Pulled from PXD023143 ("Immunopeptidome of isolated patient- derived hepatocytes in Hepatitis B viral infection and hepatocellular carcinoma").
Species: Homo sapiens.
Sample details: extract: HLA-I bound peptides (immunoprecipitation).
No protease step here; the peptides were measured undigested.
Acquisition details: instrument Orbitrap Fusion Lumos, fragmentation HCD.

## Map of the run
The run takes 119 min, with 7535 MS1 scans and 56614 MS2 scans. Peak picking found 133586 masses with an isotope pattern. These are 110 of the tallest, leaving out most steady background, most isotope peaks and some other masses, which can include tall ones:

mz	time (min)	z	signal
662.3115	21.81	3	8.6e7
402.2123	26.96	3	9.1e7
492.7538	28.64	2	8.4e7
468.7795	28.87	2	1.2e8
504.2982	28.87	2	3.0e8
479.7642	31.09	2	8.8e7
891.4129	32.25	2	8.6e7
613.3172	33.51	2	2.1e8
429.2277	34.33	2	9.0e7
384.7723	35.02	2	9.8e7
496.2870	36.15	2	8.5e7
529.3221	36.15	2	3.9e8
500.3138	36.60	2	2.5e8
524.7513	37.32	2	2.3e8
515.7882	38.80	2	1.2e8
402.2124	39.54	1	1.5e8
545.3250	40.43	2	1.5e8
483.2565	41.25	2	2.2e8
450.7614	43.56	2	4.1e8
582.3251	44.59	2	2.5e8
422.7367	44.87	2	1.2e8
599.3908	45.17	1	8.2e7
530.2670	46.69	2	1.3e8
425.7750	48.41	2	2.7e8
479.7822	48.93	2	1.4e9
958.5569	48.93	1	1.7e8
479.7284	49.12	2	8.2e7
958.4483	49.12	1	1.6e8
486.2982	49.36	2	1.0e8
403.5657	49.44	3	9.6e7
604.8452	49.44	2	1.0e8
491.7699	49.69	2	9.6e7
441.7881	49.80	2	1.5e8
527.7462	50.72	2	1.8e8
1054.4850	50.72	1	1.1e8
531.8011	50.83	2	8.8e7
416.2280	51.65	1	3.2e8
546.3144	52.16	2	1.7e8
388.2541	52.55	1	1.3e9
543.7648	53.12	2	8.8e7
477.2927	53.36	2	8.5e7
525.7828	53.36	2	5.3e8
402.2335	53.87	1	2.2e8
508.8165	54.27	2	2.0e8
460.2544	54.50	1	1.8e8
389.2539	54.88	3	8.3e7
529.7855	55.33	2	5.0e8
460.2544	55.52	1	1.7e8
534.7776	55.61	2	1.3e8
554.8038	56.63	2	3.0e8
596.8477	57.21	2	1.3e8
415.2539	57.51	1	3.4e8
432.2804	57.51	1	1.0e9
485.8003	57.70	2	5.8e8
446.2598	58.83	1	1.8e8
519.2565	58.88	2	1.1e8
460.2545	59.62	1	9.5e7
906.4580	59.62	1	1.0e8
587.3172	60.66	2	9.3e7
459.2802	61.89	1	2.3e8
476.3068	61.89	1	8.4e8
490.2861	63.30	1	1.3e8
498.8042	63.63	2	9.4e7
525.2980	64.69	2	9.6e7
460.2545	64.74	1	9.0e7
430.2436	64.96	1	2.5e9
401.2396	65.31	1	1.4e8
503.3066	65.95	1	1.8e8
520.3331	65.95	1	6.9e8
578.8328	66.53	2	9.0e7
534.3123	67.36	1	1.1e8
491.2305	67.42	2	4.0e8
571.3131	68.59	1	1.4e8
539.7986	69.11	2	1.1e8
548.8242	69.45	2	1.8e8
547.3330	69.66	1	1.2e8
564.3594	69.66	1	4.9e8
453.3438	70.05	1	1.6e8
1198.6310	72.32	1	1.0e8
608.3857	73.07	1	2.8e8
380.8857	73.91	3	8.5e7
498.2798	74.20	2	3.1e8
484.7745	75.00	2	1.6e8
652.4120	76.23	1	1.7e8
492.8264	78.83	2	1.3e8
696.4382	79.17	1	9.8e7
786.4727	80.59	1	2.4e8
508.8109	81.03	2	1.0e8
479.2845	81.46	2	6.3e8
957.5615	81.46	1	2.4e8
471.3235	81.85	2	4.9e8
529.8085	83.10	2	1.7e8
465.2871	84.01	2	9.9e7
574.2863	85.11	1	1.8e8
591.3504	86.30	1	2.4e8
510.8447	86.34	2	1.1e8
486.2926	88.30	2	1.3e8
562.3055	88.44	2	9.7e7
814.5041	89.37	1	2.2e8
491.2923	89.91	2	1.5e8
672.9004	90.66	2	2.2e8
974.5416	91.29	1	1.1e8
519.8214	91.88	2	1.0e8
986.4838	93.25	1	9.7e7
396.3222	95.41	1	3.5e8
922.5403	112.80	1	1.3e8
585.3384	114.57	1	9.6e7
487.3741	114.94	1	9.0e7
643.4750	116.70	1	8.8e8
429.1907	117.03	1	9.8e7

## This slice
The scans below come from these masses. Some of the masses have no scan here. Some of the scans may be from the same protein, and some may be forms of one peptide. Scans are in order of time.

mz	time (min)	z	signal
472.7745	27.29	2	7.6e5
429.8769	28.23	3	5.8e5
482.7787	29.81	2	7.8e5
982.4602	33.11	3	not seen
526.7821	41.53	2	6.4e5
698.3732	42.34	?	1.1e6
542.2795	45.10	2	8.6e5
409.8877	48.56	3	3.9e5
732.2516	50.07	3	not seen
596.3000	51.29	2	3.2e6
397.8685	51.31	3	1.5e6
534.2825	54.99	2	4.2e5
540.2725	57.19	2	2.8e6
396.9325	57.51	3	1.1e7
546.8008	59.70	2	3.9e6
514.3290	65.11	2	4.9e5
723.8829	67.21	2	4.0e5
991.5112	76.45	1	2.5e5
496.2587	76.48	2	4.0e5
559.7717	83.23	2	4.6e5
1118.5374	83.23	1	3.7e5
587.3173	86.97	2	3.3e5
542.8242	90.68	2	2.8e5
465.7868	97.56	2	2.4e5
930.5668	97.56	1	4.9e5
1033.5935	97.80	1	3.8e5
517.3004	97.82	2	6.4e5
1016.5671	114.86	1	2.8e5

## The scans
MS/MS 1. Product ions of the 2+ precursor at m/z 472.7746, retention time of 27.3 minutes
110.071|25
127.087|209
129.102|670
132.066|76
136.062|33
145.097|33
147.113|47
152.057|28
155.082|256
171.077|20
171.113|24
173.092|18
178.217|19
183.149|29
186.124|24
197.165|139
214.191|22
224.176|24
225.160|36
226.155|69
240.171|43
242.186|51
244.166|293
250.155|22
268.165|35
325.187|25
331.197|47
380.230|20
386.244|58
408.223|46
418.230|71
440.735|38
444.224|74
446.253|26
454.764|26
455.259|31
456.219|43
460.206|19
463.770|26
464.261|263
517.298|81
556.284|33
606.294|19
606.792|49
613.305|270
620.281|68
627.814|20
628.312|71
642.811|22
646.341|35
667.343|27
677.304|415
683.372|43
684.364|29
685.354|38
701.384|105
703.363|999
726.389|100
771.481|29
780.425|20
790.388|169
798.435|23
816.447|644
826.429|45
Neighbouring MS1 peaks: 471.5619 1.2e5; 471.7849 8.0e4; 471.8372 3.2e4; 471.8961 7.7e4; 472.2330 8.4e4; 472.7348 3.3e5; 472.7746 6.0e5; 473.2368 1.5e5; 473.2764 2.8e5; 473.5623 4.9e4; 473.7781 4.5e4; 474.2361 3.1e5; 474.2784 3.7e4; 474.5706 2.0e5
Peak labels: 129.10 is y1-H2O; 147.11 is y1; 171.11 is int. IG; 214.19 is a2; 224.18 is b2-H2O; 225.16 is b2-NH3; 226.16 is y2-H2O; 242.19 is b2; 244.17 is y2; 331.20 is y3; 418.23 is y4; 463.77 is precursor-H2O++; 464.26 is precursor-NH3++; 517.30 is y5; 646.34 is y6; 683.37 is b7-H2O; 685.35 is y7-H2O; 701.38 is b7; 703.36 is y7; 780.43 is b8-H2O; 798.44 is b8; 816.45 is y8
Best candidate: KIGEVSSPK, 99%
Protein: Replication factor C subunit 1 (RFC1, P35251)

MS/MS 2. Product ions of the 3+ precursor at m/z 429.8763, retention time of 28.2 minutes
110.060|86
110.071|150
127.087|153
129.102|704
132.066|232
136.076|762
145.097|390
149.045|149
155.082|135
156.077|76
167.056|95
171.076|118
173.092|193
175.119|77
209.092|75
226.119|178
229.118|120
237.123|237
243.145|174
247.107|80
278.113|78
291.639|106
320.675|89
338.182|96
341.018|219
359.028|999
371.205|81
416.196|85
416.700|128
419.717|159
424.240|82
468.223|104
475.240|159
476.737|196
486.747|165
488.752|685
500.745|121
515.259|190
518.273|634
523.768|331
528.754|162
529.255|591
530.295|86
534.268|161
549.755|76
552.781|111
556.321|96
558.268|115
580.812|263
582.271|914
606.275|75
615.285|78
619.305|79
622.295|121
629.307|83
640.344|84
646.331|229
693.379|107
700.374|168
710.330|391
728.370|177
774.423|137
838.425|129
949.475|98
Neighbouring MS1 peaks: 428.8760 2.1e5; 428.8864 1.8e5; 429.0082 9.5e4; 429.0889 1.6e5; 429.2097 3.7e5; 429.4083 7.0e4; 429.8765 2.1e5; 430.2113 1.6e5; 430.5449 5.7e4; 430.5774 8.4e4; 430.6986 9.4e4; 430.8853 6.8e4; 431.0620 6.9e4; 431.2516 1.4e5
Peak labels: 136.08 is imm. Y; 145.10 is a2; 155.08 is b2-H2O; 173.09 is b2; 175.12 is y1; 291.64 is y4++; 338.18 is y2; 371.21 is int. NKQ; 419.72 is y6++; 468.22 is y7-NH3++; 476.74 is y7++; 518.27 is y4-CH4SO; 534.27 is int. YNKQ; 549.76 is y8-NH3++; 558.27 is y8++; 582.27 is y4; 646.33 is y5-CH4SO; 710.33 is y5; 774.42 is y6-CH4SO; 838.43 is y6
Best candidate: ATYNKQPM(ox)YR, 99%
Protein: DNA (cytosine-5)-methyltransferase 3A (DNMT3A, Q9Y6K1)

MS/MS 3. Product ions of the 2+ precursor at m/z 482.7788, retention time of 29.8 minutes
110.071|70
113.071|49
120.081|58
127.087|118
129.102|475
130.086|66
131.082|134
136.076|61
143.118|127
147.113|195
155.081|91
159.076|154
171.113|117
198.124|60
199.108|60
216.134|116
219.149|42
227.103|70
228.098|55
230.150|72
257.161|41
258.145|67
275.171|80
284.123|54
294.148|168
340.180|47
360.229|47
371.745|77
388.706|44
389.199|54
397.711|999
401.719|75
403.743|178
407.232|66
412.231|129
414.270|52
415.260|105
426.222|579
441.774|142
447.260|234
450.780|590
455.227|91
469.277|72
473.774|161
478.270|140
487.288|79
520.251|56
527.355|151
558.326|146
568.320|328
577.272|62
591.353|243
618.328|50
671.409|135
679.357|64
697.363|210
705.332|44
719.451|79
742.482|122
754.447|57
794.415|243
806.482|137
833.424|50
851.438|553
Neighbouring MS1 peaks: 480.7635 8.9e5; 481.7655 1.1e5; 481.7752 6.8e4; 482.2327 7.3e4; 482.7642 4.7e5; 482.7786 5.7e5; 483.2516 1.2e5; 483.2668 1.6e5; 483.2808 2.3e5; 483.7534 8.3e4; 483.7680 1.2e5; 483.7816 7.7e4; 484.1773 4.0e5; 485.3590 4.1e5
Peak labels: 129.10 is y1-H2O; 130.09 is y1-NH3; 131.08 is a2; 147.11 is y1; 159.08 is b2; 228.10 is b3-H2O; 230.15 is y2-CH4SO; 294.15 is y2; 360.23 is y6++; 371.75 is y7-CH4SO++; 403.74 is y7++; 407.23 is y3; 414.27 is y4-CH4SO; 415.26 is y8-CH4SO++; 447.26 is y8++; 450.78 is precursor-CH4SO++; 469.28 is b5-H2O; 473.77 is precursor-H2O++; 478.27 is y4; 487.29 is b5; 527.36 is y5-CH4SO; 558.33 is b6; 591.35 is y5; 671.41 is b7; 719.45 is y6; 742.48 is y7-CH4SO; 754.45 is b8-CH4SO; 806.48 is y7
Best candidate: ASSKLAIM(ox)K, 99%
Protein: Replication factor C subunit 1 (RFC1, P35251)

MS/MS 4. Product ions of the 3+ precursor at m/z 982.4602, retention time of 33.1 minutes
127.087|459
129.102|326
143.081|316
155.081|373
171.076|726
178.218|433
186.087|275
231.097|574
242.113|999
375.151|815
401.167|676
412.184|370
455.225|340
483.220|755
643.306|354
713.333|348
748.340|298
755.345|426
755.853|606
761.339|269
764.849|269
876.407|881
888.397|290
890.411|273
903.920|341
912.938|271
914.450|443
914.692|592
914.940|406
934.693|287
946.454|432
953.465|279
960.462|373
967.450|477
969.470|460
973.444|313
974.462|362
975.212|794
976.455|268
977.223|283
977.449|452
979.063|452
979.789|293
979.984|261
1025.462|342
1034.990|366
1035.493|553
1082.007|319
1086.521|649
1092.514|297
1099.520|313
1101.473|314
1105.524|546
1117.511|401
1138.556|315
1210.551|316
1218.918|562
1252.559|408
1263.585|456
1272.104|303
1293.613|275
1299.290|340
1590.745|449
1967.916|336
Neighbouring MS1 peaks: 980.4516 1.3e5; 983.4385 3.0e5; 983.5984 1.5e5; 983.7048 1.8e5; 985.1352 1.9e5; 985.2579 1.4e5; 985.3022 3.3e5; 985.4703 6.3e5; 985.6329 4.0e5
Peak labels: no ion series assigned
Best candidate: unidentified

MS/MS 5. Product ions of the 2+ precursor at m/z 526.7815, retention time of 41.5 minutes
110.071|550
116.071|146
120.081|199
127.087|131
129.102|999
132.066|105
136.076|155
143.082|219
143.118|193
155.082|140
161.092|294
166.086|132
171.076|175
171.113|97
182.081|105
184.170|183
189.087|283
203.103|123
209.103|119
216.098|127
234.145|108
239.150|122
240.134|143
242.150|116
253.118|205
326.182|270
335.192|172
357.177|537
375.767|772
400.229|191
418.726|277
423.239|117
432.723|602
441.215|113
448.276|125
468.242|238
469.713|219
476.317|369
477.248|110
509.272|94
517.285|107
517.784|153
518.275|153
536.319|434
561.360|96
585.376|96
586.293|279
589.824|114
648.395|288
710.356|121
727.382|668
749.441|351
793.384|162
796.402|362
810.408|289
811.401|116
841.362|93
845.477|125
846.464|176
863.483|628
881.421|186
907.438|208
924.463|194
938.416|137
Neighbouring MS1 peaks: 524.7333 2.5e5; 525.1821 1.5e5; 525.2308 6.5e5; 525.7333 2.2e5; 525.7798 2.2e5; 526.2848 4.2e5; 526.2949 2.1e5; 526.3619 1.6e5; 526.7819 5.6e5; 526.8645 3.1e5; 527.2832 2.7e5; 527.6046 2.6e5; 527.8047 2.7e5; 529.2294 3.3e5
Peak labels: 110.07 is imm. H; 171.11 is y2-H2O; 239.15 is b2-H2O; 240.13 is b2-NH3; 326.18 is y3; 432.72 is b7++; 468.24 is b8++; 477.25 is int. EPLH; 536.32 is y5; 710.36 is b6-NH3; 727.38 is b6; 796.40 is y7; 907.44 is y8-NH3; 924.46 is y8
Best candidate: KQMEPLHAV, 99%
Protein: Na(+)/citrate cotransporter (SLC13A5, Q86YT5)

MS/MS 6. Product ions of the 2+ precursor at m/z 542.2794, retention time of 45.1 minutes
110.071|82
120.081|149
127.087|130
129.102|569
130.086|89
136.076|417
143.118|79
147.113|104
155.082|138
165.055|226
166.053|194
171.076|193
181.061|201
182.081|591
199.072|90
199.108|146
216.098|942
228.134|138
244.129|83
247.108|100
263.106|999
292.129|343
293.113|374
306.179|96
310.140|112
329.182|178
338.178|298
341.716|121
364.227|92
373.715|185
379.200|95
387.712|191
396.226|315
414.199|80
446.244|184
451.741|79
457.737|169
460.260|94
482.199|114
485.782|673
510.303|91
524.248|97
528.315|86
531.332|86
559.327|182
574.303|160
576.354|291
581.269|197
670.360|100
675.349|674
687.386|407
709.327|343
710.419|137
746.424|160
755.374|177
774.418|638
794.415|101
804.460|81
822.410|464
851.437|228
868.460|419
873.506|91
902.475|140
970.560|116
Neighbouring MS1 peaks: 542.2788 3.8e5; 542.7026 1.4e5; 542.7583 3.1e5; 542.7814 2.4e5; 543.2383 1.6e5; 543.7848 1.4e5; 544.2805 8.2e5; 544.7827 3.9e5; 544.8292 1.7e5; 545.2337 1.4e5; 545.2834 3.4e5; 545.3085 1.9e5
Peak labels: 136.08 is imm. Y; 182.08 is y1; 199.07 is b2-NH3; 216.10 is b2; 292.13 is y2-H2O; 293.11 is y2-NH3; 310.14 is y2; 329.18 is b3; 338.18 is b6++; 379.20 is b7-NH3++; 387.71 is b7++; 446.24 is int. KAM(ox)V; 451.74 is b8++; 460.26 is int. LKAM(ox); 510.30 is b5-H2O; 528.32 is b5; 675.35 is b6; 710.42 is b7-CH4SO; 746.42 is a7; 755.37 is y6; 774.42 is b7; 804.46 is y7-CH4SO; 851.44 is y7-NH3; 868.46 is y7; 902.48 is b8
Best candidate: SQLKAM(ox)VQY, 99%
Protein: Bridge-like lipid transfer protein family member 3B (BLTP3B, A0JNW5)

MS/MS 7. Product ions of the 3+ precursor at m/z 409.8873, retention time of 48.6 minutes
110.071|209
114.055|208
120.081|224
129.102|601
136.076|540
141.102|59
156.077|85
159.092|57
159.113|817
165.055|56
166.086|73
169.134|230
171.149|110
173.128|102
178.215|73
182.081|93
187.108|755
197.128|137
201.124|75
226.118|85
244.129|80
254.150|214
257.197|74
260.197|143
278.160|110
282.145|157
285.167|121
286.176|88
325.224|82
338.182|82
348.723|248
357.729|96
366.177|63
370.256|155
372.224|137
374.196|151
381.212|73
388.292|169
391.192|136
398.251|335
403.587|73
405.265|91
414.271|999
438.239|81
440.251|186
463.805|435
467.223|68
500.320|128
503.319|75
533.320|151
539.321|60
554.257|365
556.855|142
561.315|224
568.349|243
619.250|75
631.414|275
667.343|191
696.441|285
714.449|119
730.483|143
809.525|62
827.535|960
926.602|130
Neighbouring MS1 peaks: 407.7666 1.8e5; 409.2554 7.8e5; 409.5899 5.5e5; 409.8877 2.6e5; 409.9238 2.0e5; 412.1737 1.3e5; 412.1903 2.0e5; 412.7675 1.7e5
Peak labels: 136.08 is imm. Y; 182.08 is y1; 285.17 is b2; 338.18 is y2; 370.26 is a3; 398.25 is b3; 467.22 is y3; 533.32 is a4; 554.26 is y4; 561.32 is b4; 667.34 is y5
Best candidate: RQLYLSERY, 99%
Protein: Immediate early response gene 5-like protein (IER5L, Q5T953)

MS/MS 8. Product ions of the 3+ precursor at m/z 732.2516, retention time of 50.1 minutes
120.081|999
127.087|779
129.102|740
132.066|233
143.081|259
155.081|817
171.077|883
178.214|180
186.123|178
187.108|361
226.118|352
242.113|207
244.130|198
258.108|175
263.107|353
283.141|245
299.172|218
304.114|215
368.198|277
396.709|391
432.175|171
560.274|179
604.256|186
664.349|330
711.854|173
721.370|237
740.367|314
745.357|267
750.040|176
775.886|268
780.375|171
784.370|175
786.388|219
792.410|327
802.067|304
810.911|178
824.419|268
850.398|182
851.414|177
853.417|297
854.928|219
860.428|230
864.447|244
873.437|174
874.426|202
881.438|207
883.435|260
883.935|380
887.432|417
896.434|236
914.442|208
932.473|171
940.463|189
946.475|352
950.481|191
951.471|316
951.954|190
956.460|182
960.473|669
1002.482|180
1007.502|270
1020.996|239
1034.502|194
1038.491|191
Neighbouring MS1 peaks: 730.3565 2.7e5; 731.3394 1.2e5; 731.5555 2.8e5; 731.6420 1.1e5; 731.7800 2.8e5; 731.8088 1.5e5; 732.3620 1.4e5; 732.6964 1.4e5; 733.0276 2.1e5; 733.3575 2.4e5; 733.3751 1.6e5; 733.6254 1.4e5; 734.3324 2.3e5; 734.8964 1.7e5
Peak labels: no ion series assigned
Best candidate: not identified

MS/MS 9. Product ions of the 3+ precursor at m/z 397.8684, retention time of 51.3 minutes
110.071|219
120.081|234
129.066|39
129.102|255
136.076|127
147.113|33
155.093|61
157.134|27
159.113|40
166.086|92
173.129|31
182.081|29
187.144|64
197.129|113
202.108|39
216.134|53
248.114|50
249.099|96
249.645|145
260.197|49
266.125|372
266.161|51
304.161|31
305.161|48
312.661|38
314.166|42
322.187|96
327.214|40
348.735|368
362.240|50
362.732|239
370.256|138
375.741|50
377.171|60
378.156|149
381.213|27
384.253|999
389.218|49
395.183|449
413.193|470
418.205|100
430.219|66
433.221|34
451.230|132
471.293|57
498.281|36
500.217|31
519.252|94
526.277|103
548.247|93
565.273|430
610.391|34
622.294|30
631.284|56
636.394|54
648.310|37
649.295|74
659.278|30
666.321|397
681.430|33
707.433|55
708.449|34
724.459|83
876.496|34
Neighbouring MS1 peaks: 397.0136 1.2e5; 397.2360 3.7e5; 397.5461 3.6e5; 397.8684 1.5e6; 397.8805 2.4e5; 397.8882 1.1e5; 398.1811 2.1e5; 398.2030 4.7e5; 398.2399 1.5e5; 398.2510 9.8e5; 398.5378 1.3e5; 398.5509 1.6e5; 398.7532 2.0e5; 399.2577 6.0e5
Peak labels: 110.07 is imm. H; 120.08 is imm. F; 166.09 is y1; 248.11 is b2-H2O; 249.10 is b2-NH3; 266.13 is b2; 305.16 is y2-NH3; 314.17 is b5++; 322.19 is y2; 389.22 is int. QFI; 395.18 is b3-H2O; 413.19 is b3; 433.22 is y3-H2O; 451.23 is y3; 498.28 is a4; 519.25 is y8-NH3++; 526.28 is b4; 548.25 is y4-NH3; 565.27 is y4; 648.31 is y5-H2O; 649.30 is y5-NH3; 666.32 is y5
Best candidate: HQFITNERF, 99%
Protein: Sorbin and SH3 domain-containing protein 1 (SORBS1, Q9BX66)

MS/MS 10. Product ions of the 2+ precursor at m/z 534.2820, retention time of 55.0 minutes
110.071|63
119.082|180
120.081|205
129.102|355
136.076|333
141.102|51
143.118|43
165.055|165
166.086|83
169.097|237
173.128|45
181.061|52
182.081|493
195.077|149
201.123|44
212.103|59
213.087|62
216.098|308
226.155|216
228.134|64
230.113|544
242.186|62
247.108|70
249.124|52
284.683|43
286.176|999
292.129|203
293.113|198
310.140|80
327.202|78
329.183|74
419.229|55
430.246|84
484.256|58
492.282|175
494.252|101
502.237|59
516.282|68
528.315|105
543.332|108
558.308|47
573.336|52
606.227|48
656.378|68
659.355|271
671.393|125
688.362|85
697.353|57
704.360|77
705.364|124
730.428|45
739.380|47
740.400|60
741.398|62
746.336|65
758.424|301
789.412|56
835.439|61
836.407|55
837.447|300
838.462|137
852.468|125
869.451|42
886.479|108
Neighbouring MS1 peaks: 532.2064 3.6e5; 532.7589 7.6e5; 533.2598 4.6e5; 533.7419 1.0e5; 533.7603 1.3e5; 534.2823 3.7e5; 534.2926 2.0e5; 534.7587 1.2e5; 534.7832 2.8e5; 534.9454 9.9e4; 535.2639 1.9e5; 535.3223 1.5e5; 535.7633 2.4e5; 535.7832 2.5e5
Relative to scan 6, the neutral mass is about 15.99 Da lighter. Recurring here: scan 6's b2, b3, b5, y1 and y2. Shifted by that mass: that scan's b6 to 659.36, b7 to 758.42, b8 to 886.48, y6 to 739.38, y7 to 852.47.
Peak labels: 136.08 is imm. Y; 182.08 is y1; 216.10 is b2; 292.13 is y2-H2O; 293.11 is y2-NH3; 310.14 is y2; 329.18 is b3; 430.25 is int. KAMV; 528.32 is b5; 659.36 is b6; 730.43 is a7; 739.38 is y6; 741.40 is b7-NH3; 758.42 is b7; 835.44 is y7-NH3; 852.47 is y7; 869.45 is b8-NH3; 886.48 is b8
Best candidate: SQLKAMVQY, 99%
Protein: Bridge-like lipid transfer protein family member 3B (BLTP3B, A0JNW5)

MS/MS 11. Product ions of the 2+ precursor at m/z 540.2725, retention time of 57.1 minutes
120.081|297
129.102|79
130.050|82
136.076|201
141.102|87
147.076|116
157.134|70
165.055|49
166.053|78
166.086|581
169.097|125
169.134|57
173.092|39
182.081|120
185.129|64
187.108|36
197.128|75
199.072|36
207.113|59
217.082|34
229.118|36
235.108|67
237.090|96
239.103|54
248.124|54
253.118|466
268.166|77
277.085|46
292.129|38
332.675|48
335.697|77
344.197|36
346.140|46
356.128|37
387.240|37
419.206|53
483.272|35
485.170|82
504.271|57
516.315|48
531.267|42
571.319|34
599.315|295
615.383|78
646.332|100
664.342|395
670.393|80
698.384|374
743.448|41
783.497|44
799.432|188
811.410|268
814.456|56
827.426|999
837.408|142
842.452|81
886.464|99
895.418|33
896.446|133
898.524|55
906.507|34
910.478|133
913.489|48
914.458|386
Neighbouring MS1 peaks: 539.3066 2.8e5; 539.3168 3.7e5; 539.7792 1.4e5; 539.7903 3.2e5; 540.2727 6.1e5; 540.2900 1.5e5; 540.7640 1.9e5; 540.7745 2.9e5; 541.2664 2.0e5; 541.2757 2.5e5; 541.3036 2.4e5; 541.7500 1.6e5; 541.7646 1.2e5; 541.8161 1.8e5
Peak labels: 120.08 is imm. F; 157.13 is a2; 166.09 is y1; 185.13 is b2; 199.07 is int. ES-H2O; 217.08 is int. ES; 229.12 is int. EV; 235.11 is y2-H2O; 253.12 is y2; 531.27 is precursor-H2O++; 571.32 is a5; 599.32 is b5; 670.39 is a6; 698.38 is b6; 799.43 is a7; 827.43 is b7; 886.46 is a8; 895.42 is y7; 896.45 is b8-H2O; 914.46 is b8
Best candidate: ALREEVESF, 99%
Protein: Serine hydroxymethyltransferase, cytosolic (SHMT1, P34896)

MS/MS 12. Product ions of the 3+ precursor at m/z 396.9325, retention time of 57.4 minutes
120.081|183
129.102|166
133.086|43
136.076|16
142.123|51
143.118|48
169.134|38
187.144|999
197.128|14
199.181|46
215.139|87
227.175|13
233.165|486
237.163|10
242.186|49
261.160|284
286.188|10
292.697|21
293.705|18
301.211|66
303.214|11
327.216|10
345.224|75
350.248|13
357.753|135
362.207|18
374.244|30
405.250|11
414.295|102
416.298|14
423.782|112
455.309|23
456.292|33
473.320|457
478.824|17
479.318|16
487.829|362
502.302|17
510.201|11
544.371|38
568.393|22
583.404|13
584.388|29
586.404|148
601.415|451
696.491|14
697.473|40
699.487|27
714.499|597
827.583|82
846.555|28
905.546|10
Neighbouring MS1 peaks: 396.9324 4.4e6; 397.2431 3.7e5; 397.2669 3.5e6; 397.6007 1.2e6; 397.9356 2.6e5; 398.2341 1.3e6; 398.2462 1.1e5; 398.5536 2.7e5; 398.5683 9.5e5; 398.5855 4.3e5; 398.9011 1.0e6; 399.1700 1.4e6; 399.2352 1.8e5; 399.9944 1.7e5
Peak labels: 120.08 is imm. F; 129.10 is y1-H2O; 187.14 is a2; 197.13 is b2-H2O; 199.18 is int. II-CO; 215.14 is b2; 227.18 is int. II; 233.17 is int. IF-CO; 237.16 is y4++; 242.19 is int. IK; 261.16 is int. IF; 286.19 is y2-NH3; 292.70 is y5-NH3++; 301.21 is y5++; 303.21 is y2; 327.22 is int. GLR; 357.75 is y6++; 362.21 is b3; 374.24 is int. IFI; 414.30 is y7++; 416.30 is y3; 455.31 is y4-H2O; 456.29 is y4-NH3; 473.32 is y4; 479.32 is y8-NH3++; 487.83 is y8++; 544.37 is y9++; 584.39 is y5-NH3; 601.42 is y5; 697.47 is y6-NH3; 714.50 is y6; 827.58 is y7
Best candidate: TIFIIKGLRK, 99%
Protein: HLA class II histocompatibility antigen, DR alpha chain (HLA-DRA, P01903)

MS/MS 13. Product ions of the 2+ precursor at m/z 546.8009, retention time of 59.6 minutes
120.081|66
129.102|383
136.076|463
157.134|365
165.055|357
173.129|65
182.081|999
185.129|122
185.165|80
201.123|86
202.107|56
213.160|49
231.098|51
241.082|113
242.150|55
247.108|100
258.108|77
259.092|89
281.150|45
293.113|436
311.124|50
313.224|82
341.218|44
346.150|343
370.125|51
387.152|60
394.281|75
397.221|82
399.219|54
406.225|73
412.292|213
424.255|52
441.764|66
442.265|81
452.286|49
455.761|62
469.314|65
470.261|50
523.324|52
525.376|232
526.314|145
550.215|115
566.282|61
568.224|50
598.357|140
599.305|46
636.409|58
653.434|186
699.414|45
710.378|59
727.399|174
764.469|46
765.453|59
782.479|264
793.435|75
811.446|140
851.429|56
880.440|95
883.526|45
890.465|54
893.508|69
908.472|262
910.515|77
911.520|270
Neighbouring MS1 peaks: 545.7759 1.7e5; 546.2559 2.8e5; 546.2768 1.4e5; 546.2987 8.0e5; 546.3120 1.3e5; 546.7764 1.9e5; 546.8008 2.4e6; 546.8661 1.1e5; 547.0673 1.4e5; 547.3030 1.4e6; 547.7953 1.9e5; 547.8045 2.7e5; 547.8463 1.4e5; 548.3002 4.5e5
Peak labels: 136.08 is imm. Y; 157.13 is a2; 182.08 is y1; 185.13 is b2; 185.17 is int. VL-CO; 213.16 is int. VL; 231.10 is int. EE-CO; 241.08 is int. EE-H2O; 242.15 is int. LQ; 258.11 is int. QE; 259.09 is int. EE; 293.11 is y2-H2O; 311.12 is y2; 313.22 is b3; 341.22 is int. VLQ; 387.15 is int. QEE; 394.28 is b4-H2O; 412.29 is b4; 469.31 is int. KVLQ; 470.26 is int. VLQE; 525.38 is b5; 550.22 is y4-H2O; 568.22 is y4; 636.41 is b6-NH3; 653.43 is b6; 764.47 is b7-H2O; 765.45 is b7-NH3; 782.48 is b7; 883.53 is a8; 890.47 is y7-H2O; 893.51 is b8-H2O; 908.47 is y7; 911.52 is b8
Best candidate: ALKVLQEEY, 99%
Protein: Na(+)/citrate cotransporter (SLC13A5, Q86YT5)
Probable co-eluting peptide: KFHIPSTVY (2+, m/z 546.30): 281.15 is y2; 526.31 is b4; 566.28 is y5; 811.45 is b7; 910.52 is b8

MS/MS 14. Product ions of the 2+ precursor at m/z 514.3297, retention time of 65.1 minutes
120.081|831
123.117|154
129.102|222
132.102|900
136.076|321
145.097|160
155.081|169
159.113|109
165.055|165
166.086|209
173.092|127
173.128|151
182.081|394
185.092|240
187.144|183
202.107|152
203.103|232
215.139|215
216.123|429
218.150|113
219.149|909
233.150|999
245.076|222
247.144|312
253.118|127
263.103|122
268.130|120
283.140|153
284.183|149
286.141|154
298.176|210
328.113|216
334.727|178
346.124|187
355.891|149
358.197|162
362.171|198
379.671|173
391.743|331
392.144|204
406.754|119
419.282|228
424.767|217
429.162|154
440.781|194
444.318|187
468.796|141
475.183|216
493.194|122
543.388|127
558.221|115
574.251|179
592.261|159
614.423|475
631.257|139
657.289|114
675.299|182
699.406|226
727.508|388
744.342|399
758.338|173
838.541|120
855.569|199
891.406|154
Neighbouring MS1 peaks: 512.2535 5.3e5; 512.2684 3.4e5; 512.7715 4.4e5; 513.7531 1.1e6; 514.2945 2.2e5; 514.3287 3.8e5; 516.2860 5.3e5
Peak labels: 129.10 is y1-H2O; 145.10 is a2; 155.08 is b2-H2O; 173.09 is b2; 218.15 is y2; 283.14 is b3-H2O; 444.32 is y4; 543.39 is y5; 614.42 is y6; 727.51 is y7; 838.54 is y8-NH3; 855.57 is y8
Best candidate: ATQIAVLIAK, 90%
Protein: Importin-11 (IPO11, Q9UI26)

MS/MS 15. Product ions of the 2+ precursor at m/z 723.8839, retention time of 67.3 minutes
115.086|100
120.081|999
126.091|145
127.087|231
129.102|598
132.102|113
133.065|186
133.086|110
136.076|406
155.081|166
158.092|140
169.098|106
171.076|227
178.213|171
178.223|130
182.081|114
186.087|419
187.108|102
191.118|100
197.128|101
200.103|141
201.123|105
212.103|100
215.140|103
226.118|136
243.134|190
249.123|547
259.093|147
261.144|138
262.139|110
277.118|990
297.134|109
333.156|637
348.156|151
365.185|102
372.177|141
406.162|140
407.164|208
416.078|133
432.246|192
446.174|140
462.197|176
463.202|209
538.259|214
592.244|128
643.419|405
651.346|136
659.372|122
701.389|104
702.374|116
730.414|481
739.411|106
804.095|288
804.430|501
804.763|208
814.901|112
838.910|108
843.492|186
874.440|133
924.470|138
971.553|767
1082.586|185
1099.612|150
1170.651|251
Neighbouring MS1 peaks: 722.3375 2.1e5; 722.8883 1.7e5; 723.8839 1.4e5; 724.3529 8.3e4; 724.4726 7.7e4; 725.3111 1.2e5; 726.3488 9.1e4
Peak labels: 120.08 is imm. F; 129.10 is y1-H2O; 249.12 is a2; 262.14 is y2; 277.12 is b2; 348.16 is b3; 432.25 is y4; 659.37 is y6; 730.41 is y7; 843.49 is y8; 971.55 is y10; 1082.59 is y11-NH3; 1099.61 is y11; 1170.65 is y12
Best candidate: FEAQGALANIAVDK, 99%
Protein: HLA class II histocompatibility antigen, DR alpha chain (HLA-DRA, P01903)

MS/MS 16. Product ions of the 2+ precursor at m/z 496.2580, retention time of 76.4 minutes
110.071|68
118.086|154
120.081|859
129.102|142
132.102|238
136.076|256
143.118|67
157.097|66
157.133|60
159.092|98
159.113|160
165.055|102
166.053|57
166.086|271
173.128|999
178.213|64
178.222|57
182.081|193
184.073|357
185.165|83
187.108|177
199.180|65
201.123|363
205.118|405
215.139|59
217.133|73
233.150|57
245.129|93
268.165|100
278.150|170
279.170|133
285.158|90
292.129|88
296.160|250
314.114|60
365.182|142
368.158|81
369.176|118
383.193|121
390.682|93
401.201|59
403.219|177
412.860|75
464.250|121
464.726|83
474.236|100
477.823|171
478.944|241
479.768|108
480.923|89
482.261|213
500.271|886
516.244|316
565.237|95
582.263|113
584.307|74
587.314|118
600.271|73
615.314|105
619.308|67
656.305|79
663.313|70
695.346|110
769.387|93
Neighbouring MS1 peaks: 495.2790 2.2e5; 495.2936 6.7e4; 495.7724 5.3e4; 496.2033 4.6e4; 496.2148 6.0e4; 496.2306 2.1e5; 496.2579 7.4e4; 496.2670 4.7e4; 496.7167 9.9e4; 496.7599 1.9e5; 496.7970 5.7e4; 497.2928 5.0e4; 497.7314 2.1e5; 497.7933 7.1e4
Peak labels: 118.09 is y1; 120.08 is imm. F; 173.13 is a2; 187.11 is y2-H2O; 201.12 is b2; 205.12 is y2; 278.15 is int. PPT-H2O; 292.13 is int. FGS; 296.16 is int. PPT; 383.19 is int. SPPT; 403.22 is y4; 474.24 is b5-H2O; 482.26 is y5-H2O; 500.27 is y5; 769.39 is b8-H2O
Best candidate: SLFGSPPTSV, 98%
Protein: WASH complex subunit 2A (WASHC2A, Q641Q2) (or a close relative)

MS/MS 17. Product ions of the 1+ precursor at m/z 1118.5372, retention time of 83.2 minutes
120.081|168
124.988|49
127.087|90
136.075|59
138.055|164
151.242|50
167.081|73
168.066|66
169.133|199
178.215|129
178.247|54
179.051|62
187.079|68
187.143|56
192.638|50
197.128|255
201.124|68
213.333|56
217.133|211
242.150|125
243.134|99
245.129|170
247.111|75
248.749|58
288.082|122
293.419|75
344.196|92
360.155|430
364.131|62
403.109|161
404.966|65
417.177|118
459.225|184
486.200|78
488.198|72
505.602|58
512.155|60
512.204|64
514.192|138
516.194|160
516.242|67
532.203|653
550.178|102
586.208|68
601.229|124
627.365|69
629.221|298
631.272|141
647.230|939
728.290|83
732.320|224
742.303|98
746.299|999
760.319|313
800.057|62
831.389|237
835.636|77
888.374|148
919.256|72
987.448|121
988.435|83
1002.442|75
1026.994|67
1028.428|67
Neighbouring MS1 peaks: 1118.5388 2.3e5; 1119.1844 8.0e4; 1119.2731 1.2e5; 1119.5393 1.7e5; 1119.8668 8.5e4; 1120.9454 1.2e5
Peak labels: 120.08 is imm. F; 169.13 is a2; 197.13 is b2; 242.15 is y2-H2O; 288.08 is int. DGD; 344.20 is b3; 360.16 is int. PFD; 403.11 is int. DGDD; 417.18 is int. PFDG; 459.23 is b4; 516.24 is b5; 532.20 is int. PFDGD; 631.27 is b6; 647.23 is int. PFDGDD; 728.29 is b7-H2O; 746.30 is b7; 987.45 is b9; 1002.44 is y9-NH3
Best candidate: VPFDGDDIQL, 99%
Protein: Dolichyl-diphosphooligosaccharide--protein glycosyltransferase 48 kDa subunit (DDOST, P39656)

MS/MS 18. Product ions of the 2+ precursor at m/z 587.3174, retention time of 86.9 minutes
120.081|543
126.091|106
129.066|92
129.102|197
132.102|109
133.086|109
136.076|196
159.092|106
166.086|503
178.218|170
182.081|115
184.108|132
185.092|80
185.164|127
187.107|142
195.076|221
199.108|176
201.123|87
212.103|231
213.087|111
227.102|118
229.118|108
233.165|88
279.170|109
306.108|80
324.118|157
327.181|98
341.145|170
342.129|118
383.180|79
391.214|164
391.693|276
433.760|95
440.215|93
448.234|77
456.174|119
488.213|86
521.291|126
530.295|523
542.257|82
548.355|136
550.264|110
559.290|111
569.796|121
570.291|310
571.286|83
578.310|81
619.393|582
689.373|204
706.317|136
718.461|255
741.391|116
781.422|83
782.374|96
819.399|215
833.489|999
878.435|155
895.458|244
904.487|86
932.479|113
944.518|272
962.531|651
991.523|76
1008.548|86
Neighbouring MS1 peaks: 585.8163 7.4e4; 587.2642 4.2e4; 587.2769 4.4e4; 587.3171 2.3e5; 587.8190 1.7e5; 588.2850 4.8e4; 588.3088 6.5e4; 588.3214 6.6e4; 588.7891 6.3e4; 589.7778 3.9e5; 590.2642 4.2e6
Peak labels: 120.08 is imm. F; 166.09 is y1; 184.11 is a2; 195.08 is b2-NH3; 199.11 is int. PE-CO; 212.10 is b2; 227.10 is int. PE; 279.17 is y2; 324.12 is b3-NH3; 341.15 is b3; 342.13 is int. PED; 383.18 is b7-NH3++; 391.69 is b7++; 448.23 is b8++; 456.17 is b4; 521.29 is y9-H2O++; 530.30 is y9++; 548.36 is y4; 578.31 is precursor-H2O++; 619.39 is y5; 718.46 is y6; 782.37 is b7; 833.49 is y7; 878.44 is b8-NH3; 895.46 is b8; 944.52 is y8-H2O; 962.53 is y8; 991.52 is b9-NH3; 1008.55 is b9
Best candidate: NPEDVARLIF, 99%
Protein: Heat shock 70 kDa protein 14 (HSPA14, Q0VDF9)

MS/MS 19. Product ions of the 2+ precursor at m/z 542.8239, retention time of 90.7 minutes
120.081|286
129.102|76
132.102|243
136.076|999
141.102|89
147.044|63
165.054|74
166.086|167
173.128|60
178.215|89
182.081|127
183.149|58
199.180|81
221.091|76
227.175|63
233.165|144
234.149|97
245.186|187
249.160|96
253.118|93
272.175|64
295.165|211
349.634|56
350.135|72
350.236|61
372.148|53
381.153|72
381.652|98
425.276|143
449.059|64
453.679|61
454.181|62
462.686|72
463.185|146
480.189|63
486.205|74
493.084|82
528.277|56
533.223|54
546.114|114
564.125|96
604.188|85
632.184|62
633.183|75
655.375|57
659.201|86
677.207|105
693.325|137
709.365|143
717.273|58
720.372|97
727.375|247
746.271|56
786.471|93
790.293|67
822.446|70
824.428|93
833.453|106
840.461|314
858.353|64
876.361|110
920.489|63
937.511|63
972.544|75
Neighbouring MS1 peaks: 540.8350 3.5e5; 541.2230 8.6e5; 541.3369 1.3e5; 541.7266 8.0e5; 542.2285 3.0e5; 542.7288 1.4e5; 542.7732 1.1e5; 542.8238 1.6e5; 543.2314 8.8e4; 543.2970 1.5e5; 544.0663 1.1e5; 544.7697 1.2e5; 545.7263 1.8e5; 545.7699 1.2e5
Peak labels: 120.08 is imm. F; 132.10 is y1; 227.18 is y2-H2O; 233.17 is a2; 245.19 is y2; 709.37 is b6-H2O; 727.38 is b6; 822.45 is b7-H2O; 840.46 is b7
Best candidate: FLHESLILL, 90%
Protein: Bridge-like lipid transfer protein family member 3B (BLTP3B, A0JNW5)

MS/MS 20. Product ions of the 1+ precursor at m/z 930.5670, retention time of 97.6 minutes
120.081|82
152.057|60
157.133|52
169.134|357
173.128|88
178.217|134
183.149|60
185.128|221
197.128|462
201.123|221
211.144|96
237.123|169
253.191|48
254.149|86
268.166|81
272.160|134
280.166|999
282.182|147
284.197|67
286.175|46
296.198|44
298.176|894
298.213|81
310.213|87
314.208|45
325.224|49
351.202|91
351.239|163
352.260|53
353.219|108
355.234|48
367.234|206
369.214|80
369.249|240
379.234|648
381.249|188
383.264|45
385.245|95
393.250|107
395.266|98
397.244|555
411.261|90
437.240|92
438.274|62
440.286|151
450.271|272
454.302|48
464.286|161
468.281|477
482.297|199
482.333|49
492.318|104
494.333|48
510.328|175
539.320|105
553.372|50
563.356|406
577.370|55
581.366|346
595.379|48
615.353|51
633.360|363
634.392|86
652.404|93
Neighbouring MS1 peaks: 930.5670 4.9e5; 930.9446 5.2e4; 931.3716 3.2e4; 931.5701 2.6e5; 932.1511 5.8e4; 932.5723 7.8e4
Peak labels: 120.08 is imm. F; 157.13 is a2; 185.13 is b2; 237.12 is y2; 298.21 is b3; 395.27 is b4; 437.24 is y4; 494.33 is b5; 577.37 is b6-H2O; 595.38 is b6; 615.35 is y6-H2O; 633.36 is y6
Best candidate: IAIPVTVAF, 90%
Protein: Nuclear pore membrane glycoprotein 210 (NUP210, Q8TEM1)

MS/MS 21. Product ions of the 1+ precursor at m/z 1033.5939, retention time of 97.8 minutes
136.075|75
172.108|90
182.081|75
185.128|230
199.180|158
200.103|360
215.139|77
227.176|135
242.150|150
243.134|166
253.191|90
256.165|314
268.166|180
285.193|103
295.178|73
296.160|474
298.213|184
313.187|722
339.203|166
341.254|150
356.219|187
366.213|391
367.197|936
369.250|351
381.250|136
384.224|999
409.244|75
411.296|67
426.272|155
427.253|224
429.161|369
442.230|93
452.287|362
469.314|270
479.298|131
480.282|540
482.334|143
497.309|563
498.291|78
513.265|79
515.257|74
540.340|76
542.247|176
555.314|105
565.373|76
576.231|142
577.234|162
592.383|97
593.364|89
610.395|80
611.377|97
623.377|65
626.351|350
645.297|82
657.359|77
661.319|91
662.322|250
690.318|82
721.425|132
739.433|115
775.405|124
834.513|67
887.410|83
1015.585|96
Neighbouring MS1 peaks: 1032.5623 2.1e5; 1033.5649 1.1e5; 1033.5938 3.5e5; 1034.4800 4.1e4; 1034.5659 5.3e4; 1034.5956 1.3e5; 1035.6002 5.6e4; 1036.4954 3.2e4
Peak labels: 136.08 is imm. Y; 172.11 is a2; 182.08 is y1; 185.13 is int. AL; 199.18 is int. LI-CO; 200.10 is b2; 215.14 is int. IE-CO; 227.18 is int. LI; 243.13 is int. IE; 256.17 is int. ALA; 285.19 is a3; 298.21 is int. LAL; 313.19 is b3; 356.22 is int. LIE; 366.21 is b4-H2O; 367.20 is b4-NH3; 369.25 is int. ALAL; 384.22 is b4; 411.30 is int. LALI; 427.25 is int. ALIE; 469.31 is a5; 479.30 is b5-H2O; 480.28 is b5-NH3; 497.31 is b5; 592.38 is b6-H2O; 593.36 is b6-NH3; 610.40 is b6; 739.43 is b7; 1015.59 is precursor-H2O
Best candidate: QALALIELY, 99%
Protein: S-adenosylhomocysteine hydrolase-like protein 1 (AHCYL1, O43865) (or a close relative)

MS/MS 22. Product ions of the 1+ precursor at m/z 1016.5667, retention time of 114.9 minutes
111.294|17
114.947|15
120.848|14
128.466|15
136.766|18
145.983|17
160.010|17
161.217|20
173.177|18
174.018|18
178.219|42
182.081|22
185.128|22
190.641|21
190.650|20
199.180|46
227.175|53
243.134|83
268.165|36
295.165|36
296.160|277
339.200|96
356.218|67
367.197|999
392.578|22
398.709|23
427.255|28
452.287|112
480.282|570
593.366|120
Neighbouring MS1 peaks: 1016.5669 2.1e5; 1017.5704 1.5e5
Relative to scan 21, the neutral mass is about 17.03 Da lighter. The peaks in common include that scan's y1. Shifted by that mass: that scan's b3 to 296.16, b4 to 367.20, b5 to 480.28, b6 to 593.37.
Peak labels: 182.08 is y1; 185.13 is int. AL; 199.18 is int. LI-CO; 227.18 is int. LI; 243.13 is int. IE; 268.17 is a3; 295.17 is y2; 296.16 is b3; 339.20 is a4; 356.22 is int. LIE; 367.20 is b4; 427.26 is int. ALIE; 452.29 is a5; 480.28 is b5; 593.37 is b6
Best candidate: (pyro)-QALALIELY, 99%
Protein: S-adenosylhomocysteine hydrolase-like protein 1 (AHCYL1, O43865) (or a close relative)

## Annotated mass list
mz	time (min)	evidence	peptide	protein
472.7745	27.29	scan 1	KIGEVSSPK	RFC1
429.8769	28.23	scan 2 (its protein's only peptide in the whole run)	ATYNKQPM(ox)YR	DNMT3A (rests on one peptide)
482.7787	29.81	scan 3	ASSKLAIM(ox)K	RFC1
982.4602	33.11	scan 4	unlabelled	-
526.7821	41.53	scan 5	KQMEPLHAV	SLC13A5
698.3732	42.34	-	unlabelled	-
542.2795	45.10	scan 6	SQLKAM(ox)VQY	BLTP3B
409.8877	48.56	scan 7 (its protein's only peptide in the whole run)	RQLYLSERY	IER5L (rests on one peptide)
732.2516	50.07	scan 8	unlabelled	-
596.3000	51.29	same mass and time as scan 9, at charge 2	HQFITNERF	SORBS1
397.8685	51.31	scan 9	HQFITNERF	SORBS1
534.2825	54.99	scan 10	SQLKAMVQY	BLTP3B
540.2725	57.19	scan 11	ALREEVESF	SHMT1
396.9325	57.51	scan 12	TIFIIKGLRK	HLA-DRA
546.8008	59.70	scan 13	ALKVLQEEY	SLC13A5
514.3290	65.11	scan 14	ATQIAVLIAK	IPO11
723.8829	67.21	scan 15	FEAQGALANIAVDK	HLA-DRA
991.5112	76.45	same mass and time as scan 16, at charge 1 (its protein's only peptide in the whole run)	SLFGSPPTSV	WASHC2A (or a close relative) (rests on one peptide)
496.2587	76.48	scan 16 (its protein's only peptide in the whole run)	SLFGSPPTSV	WASHC2A (or a close relative) (rests on one peptide)
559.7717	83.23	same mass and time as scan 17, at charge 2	VPFDGDDIQL	DDOST
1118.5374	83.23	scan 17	VPFDGDDIQL	DDOST
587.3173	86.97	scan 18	NPEDVARLIF	HSPA14
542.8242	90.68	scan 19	FLHESLILL	BLTP3B
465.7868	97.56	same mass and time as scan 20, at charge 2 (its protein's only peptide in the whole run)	IAIPVTVAF	NUP210 (rests on one peptide)
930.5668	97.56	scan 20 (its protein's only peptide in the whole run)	IAIPVTVAF	NUP210 (rests on one peptide)
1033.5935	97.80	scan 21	QALALIELY	AHCYL1 (or a close relative)
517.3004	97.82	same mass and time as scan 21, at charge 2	QALALIELY	AHCYL1 (or a close relative)
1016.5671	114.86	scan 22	(pyro)-QALALIELY	AHCYL1 (or a close relative)

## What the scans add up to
- Scans 1 and 3: 2 peptides of Replication factor C subunit 1 (RFC1, P35251). These scans cover residues 306-323 of its 1148 residues.
- Scans 5 and 13: 2 peptides of Na(+)/citrate cotransporter (SLC13A5, Q86YT5). These scans cover residues 298-306 and 435-443 of its 568 residues.
- Scans 6, 10 and 19: 2 peptides of Bridge-like lipid transfer protein family member 3B (BLTP3B, A0JNW5). These scans cover residues 248-256 and 829-837 of its 1464 residues.
- Scans 12 and 15: 2 peptides of HLA class II histocompatibility antigen, DR alpha chain (HLA-DRA, P01903). These scans cover residues 79-92 and 235-244 of its 254 residues.